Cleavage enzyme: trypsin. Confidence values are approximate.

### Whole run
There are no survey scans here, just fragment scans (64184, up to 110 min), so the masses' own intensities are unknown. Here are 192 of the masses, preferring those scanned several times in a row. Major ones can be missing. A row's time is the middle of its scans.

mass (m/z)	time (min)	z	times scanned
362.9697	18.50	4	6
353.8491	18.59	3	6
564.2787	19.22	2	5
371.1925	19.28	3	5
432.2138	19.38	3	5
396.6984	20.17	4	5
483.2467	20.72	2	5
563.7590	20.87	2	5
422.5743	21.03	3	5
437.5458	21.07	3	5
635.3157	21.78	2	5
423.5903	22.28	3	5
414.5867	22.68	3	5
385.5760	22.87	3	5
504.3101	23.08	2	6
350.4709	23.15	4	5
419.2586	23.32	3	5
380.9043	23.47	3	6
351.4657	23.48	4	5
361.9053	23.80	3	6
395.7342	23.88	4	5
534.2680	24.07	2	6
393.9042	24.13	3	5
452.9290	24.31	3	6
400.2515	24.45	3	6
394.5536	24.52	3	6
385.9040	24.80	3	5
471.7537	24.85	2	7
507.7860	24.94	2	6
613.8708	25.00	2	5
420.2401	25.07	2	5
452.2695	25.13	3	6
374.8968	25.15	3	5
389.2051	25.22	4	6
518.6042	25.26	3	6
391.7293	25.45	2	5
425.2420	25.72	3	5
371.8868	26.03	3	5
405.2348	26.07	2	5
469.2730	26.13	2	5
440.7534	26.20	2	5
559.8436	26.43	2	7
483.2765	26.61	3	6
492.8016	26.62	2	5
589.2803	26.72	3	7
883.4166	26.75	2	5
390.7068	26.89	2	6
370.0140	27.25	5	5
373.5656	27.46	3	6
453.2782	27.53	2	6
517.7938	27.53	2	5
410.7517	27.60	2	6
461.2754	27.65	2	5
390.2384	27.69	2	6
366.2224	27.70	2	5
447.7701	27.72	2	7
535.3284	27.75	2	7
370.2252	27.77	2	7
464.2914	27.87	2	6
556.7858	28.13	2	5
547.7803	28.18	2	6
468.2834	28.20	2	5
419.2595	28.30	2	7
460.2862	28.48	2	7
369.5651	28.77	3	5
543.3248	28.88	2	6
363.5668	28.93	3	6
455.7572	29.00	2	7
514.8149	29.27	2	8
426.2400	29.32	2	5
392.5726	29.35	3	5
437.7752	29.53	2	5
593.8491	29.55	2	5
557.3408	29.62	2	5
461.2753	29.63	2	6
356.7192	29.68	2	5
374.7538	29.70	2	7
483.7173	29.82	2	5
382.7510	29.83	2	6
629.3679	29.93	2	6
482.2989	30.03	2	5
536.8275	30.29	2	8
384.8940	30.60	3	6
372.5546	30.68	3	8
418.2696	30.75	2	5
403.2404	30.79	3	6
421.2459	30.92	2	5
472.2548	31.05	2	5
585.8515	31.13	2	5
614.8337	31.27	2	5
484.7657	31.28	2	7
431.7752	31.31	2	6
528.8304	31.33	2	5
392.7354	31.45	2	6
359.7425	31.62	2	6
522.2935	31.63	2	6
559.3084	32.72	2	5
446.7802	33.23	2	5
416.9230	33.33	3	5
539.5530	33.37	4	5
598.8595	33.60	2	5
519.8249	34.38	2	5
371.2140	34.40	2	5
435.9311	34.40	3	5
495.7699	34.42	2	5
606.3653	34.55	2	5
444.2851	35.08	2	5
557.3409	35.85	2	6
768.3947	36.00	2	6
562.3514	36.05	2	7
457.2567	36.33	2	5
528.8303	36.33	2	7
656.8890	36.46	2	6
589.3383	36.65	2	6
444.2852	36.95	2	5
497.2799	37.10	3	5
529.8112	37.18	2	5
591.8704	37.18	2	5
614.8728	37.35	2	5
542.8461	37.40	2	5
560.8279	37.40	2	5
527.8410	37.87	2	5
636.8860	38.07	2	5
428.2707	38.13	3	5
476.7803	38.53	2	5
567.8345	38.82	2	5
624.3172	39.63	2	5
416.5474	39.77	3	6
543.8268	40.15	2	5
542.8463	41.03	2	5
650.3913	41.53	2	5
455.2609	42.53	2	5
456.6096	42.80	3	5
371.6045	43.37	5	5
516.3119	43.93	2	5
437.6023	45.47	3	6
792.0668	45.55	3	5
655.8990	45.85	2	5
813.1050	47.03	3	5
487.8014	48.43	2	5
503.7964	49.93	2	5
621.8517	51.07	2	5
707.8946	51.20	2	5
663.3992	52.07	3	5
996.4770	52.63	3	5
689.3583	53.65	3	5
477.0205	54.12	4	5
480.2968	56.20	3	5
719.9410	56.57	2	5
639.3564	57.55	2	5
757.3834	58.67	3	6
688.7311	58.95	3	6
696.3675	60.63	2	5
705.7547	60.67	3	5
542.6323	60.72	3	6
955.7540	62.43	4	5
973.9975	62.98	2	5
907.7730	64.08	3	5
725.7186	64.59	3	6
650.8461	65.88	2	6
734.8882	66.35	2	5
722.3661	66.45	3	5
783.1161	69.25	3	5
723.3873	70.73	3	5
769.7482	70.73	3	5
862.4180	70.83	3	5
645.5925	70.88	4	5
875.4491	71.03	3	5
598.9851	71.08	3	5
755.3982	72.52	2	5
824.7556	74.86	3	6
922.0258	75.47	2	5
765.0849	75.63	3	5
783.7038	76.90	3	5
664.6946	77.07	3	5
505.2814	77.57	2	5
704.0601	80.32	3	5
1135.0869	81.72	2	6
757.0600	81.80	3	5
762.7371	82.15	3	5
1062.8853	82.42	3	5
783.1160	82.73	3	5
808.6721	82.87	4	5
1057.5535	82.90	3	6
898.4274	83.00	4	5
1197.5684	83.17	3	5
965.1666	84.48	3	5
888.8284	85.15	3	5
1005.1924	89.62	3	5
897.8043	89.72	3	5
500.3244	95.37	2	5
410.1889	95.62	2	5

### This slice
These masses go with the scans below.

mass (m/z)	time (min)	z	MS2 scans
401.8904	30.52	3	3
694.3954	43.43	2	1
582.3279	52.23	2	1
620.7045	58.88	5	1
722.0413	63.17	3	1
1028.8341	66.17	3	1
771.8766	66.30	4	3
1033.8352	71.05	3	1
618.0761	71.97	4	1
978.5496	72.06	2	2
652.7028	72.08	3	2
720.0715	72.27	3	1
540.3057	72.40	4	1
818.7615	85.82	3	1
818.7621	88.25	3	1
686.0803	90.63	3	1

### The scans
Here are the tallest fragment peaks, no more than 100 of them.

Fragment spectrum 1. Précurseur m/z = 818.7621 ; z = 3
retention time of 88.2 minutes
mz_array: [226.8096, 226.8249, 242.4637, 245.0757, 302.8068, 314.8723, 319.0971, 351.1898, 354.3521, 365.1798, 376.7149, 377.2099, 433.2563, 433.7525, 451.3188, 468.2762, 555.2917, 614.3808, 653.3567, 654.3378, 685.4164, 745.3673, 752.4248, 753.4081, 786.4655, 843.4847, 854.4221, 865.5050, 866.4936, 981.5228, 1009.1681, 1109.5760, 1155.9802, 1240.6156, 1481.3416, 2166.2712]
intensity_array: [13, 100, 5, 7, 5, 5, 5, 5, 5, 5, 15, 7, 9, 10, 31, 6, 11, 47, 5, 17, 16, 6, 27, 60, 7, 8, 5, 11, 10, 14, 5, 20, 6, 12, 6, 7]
Explained peaks:
- 451.32: y1
- 614.38: y2
- 685.42: y3
- 786.47: y4
- 843.48: y5
- 468.28: b1
- 654.34: b3
- 753.41: b4
- 866.49: b5
- 981.52: b6
- 1109.58: b7
- 1240.62: b8
ID: (tmtpro)-YN(deam)AVIDQMLEEGTAYK(tmtpro) 90%

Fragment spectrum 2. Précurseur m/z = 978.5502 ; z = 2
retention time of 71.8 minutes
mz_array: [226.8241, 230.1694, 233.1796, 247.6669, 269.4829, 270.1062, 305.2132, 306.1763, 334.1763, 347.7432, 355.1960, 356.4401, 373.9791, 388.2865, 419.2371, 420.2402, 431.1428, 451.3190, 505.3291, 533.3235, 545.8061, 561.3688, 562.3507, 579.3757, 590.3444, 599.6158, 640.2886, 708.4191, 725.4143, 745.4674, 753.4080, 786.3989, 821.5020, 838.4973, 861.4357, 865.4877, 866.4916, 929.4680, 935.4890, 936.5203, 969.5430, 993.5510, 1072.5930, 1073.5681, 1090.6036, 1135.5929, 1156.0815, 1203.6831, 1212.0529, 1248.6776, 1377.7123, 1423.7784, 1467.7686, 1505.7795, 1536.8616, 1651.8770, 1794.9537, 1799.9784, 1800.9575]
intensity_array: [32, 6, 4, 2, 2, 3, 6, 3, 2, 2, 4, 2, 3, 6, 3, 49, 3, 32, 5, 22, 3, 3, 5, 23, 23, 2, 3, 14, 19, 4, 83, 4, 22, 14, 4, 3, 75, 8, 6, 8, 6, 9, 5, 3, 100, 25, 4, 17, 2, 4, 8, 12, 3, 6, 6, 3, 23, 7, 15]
Explained peaks:
- 451.32: y1
- 579.38: y2
- 708.42: y3
- 821.50: y4
- 993.55: y6
- 1090.60: y7
- 545.81: y7^2
- 1203.68: y8
- 1423.78: y10
- 1536.86: y11
- 420.24: b1
- 533.32: b2
- 590.34: b3
- 753.41: b4
- 866.49: b5
- 1135.59: b8
- 1248.68: b9
- 1377.71: b10
- 1505.78: b11
- 561.37: y2-18
- 1072.59: y7-18
- 1073.57: y7-17
- 505.33: a2
- 562.35: a3
- 725.41: a4
- 838.50: a5
- 969.54: precursor-18^2
- 270.11: internal PGD
- 334.18: internal IGY
- 640.29: internal PGDIEQ
- 305.21: intact tag
ID: (tmtpro)-DIGYLPGDIEQK(tmtpro) 99%

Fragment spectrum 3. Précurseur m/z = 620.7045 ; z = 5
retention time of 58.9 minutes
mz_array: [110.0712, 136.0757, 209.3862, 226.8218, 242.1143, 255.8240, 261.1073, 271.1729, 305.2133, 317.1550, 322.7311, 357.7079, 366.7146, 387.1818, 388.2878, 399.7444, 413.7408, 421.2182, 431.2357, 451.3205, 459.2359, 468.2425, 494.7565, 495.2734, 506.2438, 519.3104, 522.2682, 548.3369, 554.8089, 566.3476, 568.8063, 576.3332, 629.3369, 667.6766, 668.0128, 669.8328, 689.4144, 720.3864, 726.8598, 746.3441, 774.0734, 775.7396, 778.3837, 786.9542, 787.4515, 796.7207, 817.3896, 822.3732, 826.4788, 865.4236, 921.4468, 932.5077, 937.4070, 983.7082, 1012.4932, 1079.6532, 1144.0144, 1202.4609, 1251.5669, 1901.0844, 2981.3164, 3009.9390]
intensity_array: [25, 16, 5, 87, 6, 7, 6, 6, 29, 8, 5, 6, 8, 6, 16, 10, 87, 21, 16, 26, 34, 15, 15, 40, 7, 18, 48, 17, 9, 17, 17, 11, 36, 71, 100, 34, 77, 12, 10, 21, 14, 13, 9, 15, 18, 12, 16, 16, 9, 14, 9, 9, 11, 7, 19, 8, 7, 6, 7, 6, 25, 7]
Explained peaks:
- 519.31: b2
- 576.33: b3
- 689.41: b4
- 826.48: b5
- 413.74: b5^2
- 495.27: b6^2
- 568.81: b7^2
- 669.83: b9^2
- 726.86: b10^2
- 421.22: y3-64
- 522.27: y4-64
- 822.37: y7-64
- 937.41: y8-64
- 548.34: a3
- 110.07: imm. H
- 136.08: imm. Y
- 305.21: intact tag
ID: (tmtpro)-VDGLHYFSDNK(tmtpro)DVDGDQTYM(ox)R 90%

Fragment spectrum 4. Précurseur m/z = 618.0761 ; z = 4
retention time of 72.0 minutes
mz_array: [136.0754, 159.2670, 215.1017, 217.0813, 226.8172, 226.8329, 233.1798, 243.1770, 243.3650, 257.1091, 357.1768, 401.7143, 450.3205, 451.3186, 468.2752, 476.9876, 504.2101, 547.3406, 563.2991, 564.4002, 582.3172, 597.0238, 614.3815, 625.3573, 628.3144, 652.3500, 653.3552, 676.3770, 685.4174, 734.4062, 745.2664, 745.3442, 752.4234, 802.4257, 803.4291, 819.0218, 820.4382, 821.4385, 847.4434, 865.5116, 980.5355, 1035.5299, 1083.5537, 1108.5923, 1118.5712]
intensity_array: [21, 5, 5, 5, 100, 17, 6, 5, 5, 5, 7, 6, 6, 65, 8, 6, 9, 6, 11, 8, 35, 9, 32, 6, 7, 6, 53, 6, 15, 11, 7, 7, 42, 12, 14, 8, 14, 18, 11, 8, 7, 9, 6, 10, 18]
Compared with scan 1, this peptide measures about 15.01 Da heavier. The peaks in common include that scan's b1, y1, y2 and y3.
Explained peaks:
- 451.32: y1
- 614.38: y2
- 685.42: y3
- 468.28: b1
- 582.32: b2
- 653.36: b3
- 752.42: b4
- 865.51: b5
- 980.54: b6
- 1108.59: b7
- 1083.55: y7-18
- 734.41: b4-18
- 625.36: a3
- 357.18: internal IDQ
- 504.21: internal IDQM(ox)
- 136.08: imm. Y
ID: (tmtpro)-YNAVIDQM(ox)LEEGTAYK(tmtpro) 99%

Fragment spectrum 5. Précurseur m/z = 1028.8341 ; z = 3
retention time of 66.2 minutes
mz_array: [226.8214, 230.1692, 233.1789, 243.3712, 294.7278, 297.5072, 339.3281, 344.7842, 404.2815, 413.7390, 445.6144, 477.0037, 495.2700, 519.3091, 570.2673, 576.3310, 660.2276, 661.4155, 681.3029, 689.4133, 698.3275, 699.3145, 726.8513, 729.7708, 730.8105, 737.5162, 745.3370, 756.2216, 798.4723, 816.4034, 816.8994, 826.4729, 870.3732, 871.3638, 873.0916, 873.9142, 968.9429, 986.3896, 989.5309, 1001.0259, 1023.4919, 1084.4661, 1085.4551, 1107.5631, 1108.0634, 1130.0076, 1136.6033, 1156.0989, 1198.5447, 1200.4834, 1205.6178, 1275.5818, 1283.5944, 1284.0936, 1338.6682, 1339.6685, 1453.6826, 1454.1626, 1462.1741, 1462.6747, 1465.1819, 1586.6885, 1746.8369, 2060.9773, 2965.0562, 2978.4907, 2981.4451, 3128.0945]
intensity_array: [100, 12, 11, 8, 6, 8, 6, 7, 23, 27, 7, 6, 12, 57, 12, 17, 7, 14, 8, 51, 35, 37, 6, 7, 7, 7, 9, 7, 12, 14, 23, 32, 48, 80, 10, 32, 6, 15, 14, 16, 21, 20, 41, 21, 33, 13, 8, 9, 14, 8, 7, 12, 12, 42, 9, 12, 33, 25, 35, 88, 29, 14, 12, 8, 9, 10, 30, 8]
Relative to scan 3, the neutral mass is about 15.01 Da lighter. The peaks in common include scan 3's b2, b3, b4, b5, b5^2, b6^2 and b10^2.
Explained peaks:
- 570.27: y4
- 699.31: y5
- 871.36: y7
- 986.39: y8
- 1085.46: y9
- 1200.48: y10
- 816.90: y11^2
- 1746.84: y12
- 873.91: y12^2
- 1130.01: y16^2
- 1198.54: y17^2
- 1283.59: y19^2
- 404.28: b1
- 519.31: b2
- 576.33: b3
- 689.41: b4
- 826.47: b5
- 413.74: b5^2
- 989.53: b6
- 495.27: b6^2
- 1136.60: b7
- 1338.67: b9
- 726.85: b10^2
- 1107.56: b14^2
- 681.30: y5-18
- 1205.62: b8-18
- 661.42: a4
- 798.47: a5
- 1108.06: b14^2 iso1
- 1339.67: b9 iso1
ID: (tmtpro)-VDGLHYFSDNK(tmtpro)DVDGDQ(deam)TYMR 65% / (tmtpro)-VDGLHYFSDN(deam)K(tmtpro)DVDGDQTYMR 25%

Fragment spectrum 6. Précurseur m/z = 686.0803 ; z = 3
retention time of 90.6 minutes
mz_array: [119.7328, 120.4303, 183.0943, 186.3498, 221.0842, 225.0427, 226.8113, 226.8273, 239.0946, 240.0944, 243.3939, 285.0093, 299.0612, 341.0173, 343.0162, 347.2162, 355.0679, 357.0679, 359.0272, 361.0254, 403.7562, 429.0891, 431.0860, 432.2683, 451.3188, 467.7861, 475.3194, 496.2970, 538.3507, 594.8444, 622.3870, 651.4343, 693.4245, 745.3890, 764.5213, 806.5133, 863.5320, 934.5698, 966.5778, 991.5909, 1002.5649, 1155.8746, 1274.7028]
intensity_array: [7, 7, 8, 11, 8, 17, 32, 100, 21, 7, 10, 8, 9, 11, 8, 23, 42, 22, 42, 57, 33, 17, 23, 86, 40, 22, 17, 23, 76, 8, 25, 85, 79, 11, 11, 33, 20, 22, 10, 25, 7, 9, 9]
Explained peaks:
- 451.32: y1
- 538.35: y2
- 651.43: y3
- 764.52: y4
- 966.58: y6
- 475.32: b2
- 622.39: b3
- 693.42: b4
- 806.51: b5
- 863.53: b6
- 934.57: b7
- 991.59: b8
- 1274.70: b11-18
ID: (tmtpro)-AVFALGAGVDSILSK(tmtpro) 99%

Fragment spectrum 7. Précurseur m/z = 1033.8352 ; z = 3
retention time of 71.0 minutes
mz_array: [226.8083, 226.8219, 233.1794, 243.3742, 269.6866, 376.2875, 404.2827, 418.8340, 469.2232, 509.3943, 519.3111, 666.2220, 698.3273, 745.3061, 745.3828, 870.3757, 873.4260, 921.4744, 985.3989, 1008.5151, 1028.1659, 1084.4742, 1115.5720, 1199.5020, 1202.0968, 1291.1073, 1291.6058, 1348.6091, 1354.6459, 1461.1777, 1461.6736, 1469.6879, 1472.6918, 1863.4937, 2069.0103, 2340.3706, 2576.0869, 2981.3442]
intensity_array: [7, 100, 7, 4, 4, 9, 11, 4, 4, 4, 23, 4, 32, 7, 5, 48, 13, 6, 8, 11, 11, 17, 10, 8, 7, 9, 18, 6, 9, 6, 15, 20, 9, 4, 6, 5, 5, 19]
Explained peaks:
- 469.22: y3
- 698.33: y5
- 870.38: y7
- 985.40: y8
- 1084.47: y9
- 1199.50: y10
- 873.43: y12^2
- 1291.11: y19^2
- 1348.61: y20^2
- 404.28: b1
- 519.31: b2
- 1354.65: b9
- 1008.52: b12^2
- 1115.57: b14^2
- 376.29: a1
- 1028.17: precursor-17^3
- 1291.61: y19^2 iso1
ID: (tmtpro)-VDGLH(ox)YFSDNK(tmtpro)DVDGDQTYMR 35% / something else 65%

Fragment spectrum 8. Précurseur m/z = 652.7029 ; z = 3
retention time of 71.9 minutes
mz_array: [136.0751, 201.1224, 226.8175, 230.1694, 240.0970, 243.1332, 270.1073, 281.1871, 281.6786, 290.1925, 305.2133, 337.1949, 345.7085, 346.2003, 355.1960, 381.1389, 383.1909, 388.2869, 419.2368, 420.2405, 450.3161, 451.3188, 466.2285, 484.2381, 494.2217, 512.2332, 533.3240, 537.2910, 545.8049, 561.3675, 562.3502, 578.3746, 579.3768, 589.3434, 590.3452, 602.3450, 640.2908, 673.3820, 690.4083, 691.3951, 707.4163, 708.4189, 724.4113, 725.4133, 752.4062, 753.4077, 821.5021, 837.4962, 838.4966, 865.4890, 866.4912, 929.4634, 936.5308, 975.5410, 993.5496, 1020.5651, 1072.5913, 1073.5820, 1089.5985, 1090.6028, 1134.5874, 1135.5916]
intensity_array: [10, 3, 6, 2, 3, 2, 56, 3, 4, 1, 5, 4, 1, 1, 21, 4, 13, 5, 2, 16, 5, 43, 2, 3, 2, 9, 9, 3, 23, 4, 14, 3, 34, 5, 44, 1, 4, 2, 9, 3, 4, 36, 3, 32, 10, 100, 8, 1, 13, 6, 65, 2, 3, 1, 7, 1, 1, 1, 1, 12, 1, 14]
The same neutral mass as scan 2, in a different charge state and at about the same time. Shared peaks include scan 2's b8, y1, y2, y3, y4, y6, y7 and y7^2.
Explained peaks:
- 451.32: y1
- 579.38: y2
- 290.19: y2^2
- 708.42: y3
- 821.50: y4
- 936.53: y5
- 993.55: y6
- 1090.60: y7
- 545.80: y7^2
- 602.35: y8^2
- 420.24: b1
- 533.32: b2
- 590.35: b3
- 753.41: b4
- 866.49: b5
- 1020.57: b7
- 1135.59: b8
- 561.37: y2-18
- 281.68: y2-17^2
- 690.41: y3-18
- 691.40: y3-17
- 345.71: y3-18^2
- 346.20: y3-17^2
- 975.54: y6-18
- 1072.59: y7-18
- 1073.58: y7-17
- 537.29: y7-17^2
- 562.35: a3
- 725.41: a4
- 838.50: a5
- 243.13: internal IE
- 270.11: internal PGD
- 383.19: internal LPGD
- 512.23: internal PGDIE
- 640.29: internal PGDIEQ
- 136.08: imm. Y
- 305.21: intact tag
ID: (tmtpro)-DIGYLPGDIEQK(tmtpro) 99%

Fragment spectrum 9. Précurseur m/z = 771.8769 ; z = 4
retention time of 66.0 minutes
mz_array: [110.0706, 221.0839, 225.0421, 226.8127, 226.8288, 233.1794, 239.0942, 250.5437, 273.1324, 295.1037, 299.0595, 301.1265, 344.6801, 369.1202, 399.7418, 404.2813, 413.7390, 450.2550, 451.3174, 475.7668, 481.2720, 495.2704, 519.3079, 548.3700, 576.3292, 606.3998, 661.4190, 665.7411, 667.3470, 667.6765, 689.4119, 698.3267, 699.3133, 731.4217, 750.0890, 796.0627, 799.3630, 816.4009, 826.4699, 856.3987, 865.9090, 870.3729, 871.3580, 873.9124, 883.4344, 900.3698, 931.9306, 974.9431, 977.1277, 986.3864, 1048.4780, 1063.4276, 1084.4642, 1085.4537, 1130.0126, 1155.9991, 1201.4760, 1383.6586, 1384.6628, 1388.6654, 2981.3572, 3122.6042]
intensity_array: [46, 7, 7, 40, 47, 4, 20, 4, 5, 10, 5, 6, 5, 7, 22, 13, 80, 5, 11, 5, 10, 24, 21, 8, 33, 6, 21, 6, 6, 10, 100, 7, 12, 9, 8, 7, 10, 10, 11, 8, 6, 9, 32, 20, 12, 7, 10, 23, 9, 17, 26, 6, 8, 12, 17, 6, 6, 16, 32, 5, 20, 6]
Compared with scan 3, this peptide measures about 15.01 Da lighter. Recurring here: that scan's b2, b3, b4, b5, b5^2 and b6^2.
Explained peaks:
- 699.31: y5
- 871.36: y7
- 986.39: y8
- 1085.45: y9
- 873.91: y12^2
- 974.94: y14^2
- 1048.48: y15^2
- 1130.01: y16^2
- 799.36: y17^3
- 404.28: b1
- 519.31: b2
- 576.33: b3
- 689.41: b4
- 826.47: b5
- 413.74: b5^2
- 495.27: b6^2
- 667.35: b12^3
- 796.06: b16^3
- 661.42: a4
- 273.13: internal HY-28
- 301.13: internal HY
- 110.07: imm. H
- 667.68: b12^3 iso1
ID: (tmtpro)-VDGLHYFSDNK(tmtpro)DVDGDQ(deam)TYMR 75% / (tmtpro)-VDGLHYFSDN(deam)K(tmtpro)DVDGDQTYMR 5% / something else 20%

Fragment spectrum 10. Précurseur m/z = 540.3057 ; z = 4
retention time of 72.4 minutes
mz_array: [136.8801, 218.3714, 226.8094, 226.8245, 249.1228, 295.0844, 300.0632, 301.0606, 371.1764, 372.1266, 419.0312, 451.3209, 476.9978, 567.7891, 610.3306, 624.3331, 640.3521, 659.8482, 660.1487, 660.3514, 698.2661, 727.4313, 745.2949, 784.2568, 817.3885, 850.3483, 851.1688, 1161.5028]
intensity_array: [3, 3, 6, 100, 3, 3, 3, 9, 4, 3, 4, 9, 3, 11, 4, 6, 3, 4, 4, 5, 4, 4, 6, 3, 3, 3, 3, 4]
Explained peaks:
- 451.32: y1
- 727.43: y3
- 567.79: b7^2
- 624.33: b8^2
- 659.85: b9^2
- 660.35: b9^2 iso1
ID: (tmtpro)-DRSVEENLALFEK(tmtpro) 90%

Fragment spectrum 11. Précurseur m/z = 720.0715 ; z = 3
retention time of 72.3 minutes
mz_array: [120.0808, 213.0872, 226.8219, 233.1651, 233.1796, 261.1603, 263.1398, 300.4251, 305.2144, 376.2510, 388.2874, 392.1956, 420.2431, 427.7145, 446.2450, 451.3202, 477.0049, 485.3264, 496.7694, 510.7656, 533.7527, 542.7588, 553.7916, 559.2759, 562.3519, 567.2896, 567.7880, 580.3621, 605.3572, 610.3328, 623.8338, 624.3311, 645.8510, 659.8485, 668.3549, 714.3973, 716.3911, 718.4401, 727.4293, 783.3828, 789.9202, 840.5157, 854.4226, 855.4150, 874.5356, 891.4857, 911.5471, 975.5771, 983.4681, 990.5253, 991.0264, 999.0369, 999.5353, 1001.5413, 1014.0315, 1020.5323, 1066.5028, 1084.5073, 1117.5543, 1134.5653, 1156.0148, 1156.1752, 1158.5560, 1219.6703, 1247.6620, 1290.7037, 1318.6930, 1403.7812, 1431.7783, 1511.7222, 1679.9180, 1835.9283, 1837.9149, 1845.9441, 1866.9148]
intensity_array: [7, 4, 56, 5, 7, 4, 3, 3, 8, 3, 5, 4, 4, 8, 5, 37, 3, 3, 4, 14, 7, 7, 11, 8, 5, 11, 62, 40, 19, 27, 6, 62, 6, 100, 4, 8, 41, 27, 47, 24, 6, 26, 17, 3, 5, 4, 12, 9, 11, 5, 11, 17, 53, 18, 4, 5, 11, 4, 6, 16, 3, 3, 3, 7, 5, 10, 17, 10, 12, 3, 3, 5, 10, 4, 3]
Same neutral mass as scan 10, at another charge and at about the same time. Recurring here: that scan's b7^2, b8^2, b9^2, y1 and y3.
Explained peaks:
- 451.32: y1
- 580.36: y2
- 727.43: y3
- 840.52: y4
- 911.55: y5
- 420.24: b1
- 891.49: b5
- 446.25: b5^2
- 1020.53: b6
- 510.77: b6^2
- 1134.57: b7
- 567.79: b7^2
- 1247.66: b8
- 624.33: b8^2
- 1318.69: b9
- 659.85: b9^2
- 1431.78: b10
- 716.39: b10^2
- 789.92: b11^2
- 562.35: y2-18
- 1117.55: b7-17
- 559.28: b7-17^2
- 1290.70: a9
- 1403.78: a10
- 714.40: precursor-17^3
- 233.17: internal LF-28
- 261.16: internal LF
- 120.08: imm. F
- 305.21: intact tag
ID: (tmtpro)-DRSVEENLALFEK(tmtpro) 99%

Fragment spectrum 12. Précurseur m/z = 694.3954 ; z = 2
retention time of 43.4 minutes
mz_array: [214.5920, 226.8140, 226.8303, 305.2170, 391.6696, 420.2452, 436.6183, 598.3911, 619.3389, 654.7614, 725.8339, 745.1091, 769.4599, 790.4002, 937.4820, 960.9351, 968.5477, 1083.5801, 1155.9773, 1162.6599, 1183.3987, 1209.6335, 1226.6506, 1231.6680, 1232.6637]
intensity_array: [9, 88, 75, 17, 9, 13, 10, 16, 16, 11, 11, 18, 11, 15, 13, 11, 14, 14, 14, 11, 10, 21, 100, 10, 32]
Explained peaks:
- 598.39: y2
- 769.46: y4
- 968.55: y6
- 420.25: b1
- 619.34: b3
- 790.40: b5
- 937.48: b6
- 305.22: intact tag
ID: (tmtpro)-DAQGNFK(tmtpro) 60% / something else 40%

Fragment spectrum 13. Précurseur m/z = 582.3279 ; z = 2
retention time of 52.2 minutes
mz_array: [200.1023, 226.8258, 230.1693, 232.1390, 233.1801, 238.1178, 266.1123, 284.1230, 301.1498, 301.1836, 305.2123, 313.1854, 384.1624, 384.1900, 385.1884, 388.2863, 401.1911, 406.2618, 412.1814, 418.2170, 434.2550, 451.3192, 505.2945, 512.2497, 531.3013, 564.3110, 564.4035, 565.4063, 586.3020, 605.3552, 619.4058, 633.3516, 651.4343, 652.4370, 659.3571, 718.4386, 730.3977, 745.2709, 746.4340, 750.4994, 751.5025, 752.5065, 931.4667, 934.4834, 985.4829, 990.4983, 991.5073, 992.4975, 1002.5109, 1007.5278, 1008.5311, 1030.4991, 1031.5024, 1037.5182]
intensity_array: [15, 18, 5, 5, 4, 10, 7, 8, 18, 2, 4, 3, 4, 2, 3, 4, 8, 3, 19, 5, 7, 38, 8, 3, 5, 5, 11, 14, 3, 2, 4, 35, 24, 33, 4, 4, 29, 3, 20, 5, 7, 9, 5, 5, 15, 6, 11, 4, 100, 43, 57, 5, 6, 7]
Explained peaks:
- 232.14: y2
- 418.22: y3
- 531.30: y4
- 659.36: y5
- 730.40: y6
- 434.26: b1
- 505.29: b2
- 633.35: b3
- 746.43: b4
- 401.19: y3-17
- 406.26: a1
- 605.36: a3
- 718.44: a4
- 305.21: intact tag
ID: (tmtpro)-EAQIWGR 98%

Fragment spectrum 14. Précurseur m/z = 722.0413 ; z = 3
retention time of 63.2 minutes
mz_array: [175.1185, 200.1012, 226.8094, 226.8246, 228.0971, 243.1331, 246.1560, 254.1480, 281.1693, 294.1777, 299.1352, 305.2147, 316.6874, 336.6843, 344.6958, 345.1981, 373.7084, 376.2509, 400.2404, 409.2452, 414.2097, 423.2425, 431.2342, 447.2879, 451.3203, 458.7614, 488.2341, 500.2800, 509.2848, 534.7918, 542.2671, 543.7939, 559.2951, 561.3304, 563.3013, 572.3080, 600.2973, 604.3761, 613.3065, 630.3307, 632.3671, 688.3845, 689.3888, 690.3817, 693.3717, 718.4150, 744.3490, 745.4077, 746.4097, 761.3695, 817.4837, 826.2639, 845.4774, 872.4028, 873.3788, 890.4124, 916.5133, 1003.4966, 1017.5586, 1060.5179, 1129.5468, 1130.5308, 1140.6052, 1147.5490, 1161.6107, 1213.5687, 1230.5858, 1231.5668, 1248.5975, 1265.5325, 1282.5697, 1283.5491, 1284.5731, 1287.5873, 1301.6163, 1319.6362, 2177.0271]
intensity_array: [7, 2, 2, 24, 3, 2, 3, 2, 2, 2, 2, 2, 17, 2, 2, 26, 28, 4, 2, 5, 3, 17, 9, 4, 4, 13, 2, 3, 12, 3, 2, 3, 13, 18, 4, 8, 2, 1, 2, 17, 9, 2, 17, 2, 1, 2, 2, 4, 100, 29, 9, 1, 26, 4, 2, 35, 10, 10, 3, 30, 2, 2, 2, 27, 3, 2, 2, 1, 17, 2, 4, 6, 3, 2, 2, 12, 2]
Explained peaks:
- 175.12: y1
- 246.16: y2
- 431.23: y4
- 559.30: y5
- 630.33: y6
- 761.37: y7
- 890.41: y8
- 1003.50: y9
- 1060.52: y10
- 1147.55: y11
- 1248.60: y12
- 1319.64: y13
- 376.25: b1
- 447.29: b2
- 561.33: b3
- 632.37: b4
- 689.39: b5
- 746.41: b6
- 845.48: b7
- 916.51: b8
- 1017.56: b9
- 1161.61: b11
- 414.21: y4-17
- 542.27: y5-17
- 613.31: y6-17
- 744.35: y7-17
- 872.40: y8-18
- 873.38: y8-17
- 1129.55: y11-18
- 1130.53: y11-17
- 1230.59: y12-18
- 1231.57: y12-17
- 1301.62: y13-18
- 604.38: a4
- 718.42: a6
- 817.48: a7
- 200.10: internal AQ
- 243.13: internal LE
- 305.21: intact tag
ID: (tmtpro)-AANAGGVATSGLEMAQNAAR 99%

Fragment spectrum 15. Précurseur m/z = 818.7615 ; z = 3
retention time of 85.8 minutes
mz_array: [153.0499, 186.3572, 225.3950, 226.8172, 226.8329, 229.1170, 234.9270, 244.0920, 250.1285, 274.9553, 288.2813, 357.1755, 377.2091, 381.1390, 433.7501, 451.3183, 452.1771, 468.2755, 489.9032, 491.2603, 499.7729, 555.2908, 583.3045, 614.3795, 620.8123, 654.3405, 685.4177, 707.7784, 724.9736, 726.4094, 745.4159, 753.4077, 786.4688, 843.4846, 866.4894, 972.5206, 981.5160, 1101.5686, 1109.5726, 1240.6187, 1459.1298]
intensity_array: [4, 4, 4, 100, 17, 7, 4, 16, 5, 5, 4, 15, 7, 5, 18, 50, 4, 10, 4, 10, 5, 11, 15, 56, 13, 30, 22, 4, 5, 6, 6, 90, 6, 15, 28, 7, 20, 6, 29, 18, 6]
Same precursor as scan 1, but 2 min earlier. Shared peaks include that scan's b6, b7, b8, y1, y2, y3, y4 and y5.
Explained peaks:
- 451.32: y1
- 614.38: y2
- 685.42: y3
- 786.47: y4
- 843.48: y5
- 972.52: y6
- 1101.57: y7
- 468.28: b1
- 583.30: b2
- 654.34: b3
- 753.41: b4
- 866.49: b5
- 981.52: b6
- 1109.57: b7
- 1240.62: b8
- 229.12: internal ID
- 244.09: internal DQ
- 357.18: internal IDQ
ID: (tmtpro)-YN(deam)AVIDQMLEEGTAYK(tmtpro) 99%

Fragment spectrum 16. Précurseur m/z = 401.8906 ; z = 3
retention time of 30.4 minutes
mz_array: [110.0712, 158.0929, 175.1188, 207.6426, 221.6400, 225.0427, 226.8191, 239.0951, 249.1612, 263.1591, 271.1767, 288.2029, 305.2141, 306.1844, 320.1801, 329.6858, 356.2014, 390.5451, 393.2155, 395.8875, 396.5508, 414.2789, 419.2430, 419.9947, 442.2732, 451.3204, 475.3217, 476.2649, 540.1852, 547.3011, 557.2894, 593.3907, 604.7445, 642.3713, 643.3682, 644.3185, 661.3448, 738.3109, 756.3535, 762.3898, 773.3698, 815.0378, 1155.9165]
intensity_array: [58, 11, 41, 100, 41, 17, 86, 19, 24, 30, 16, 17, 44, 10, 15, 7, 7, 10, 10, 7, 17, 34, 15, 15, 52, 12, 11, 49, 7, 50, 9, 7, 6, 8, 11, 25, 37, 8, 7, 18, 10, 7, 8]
Explained peaks:
- 175.12: y1
- 288.20: y2
- 419.24: y3
- 476.26: y4
- 547.30: y5
- 661.34: y6
- 762.39: y7
- 442.27: b1
- 221.64: b1^2
- 393.22: b5^2
- 158.09: y1-17
- 271.18: y2-17
- 644.32: y6-17
- 263.16: b2-18^2
- 320.18: b3-18^2
- 414.28: a1
- 395.89: precursor-18^3
- 110.07: imm. H
- 305.21: intact tag
ID: (tmtpro)-HTNAGMLR 99%

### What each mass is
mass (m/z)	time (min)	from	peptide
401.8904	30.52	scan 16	(tmtpro)-HTNAGMLR
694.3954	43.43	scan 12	(tmtpro)-DAQGNFK(tmtpro) (uncertain)
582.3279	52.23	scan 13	(tmtpro)-EAQIWGR
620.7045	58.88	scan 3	(tmtpro)-VDGLHYFSDNK(tmtpro)DVDGDQTYM(ox)R
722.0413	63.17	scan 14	(tmtpro)-AANAGGVATSGLEMAQNAAR
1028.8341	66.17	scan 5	(tmtpro)-VDGLHYFSDNK(tmtpro)DVDGDQ(deam)TYMR (site uncertain)
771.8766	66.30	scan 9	(tmtpro)-VDGLHYFSDNK(tmtpro)DVDGDQ(deam)TYMR (site uncertain)
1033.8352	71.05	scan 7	(tmtpro)-VDGLH(ox)YFSDNK(tmtpro)DVDGDQTYMR (only a guess)
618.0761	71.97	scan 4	(tmtpro)-YNAVIDQM(ox)LEEGTAYK(tmtpro)
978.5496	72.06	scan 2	(tmtpro)-DIGYLPGDIEQK(tmtpro)
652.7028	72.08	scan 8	(tmtpro)-DIGYLPGDIEQK(tmtpro)
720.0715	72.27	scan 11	(tmtpro)-DRSVEENLALFEK(tmtpro)
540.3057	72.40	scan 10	(tmtpro)-DRSVEENLALFEK(tmtpro)
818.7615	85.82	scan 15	(tmtpro)-YN(deam)AVIDQMLEEGTAYK(tmtpro)
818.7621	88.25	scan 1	(tmtpro)-YN(deam)AVIDQMLEEGTAYK(tmtpro)
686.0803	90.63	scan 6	(tmtpro)-AVFALGAGVDSILSK(tmtpro)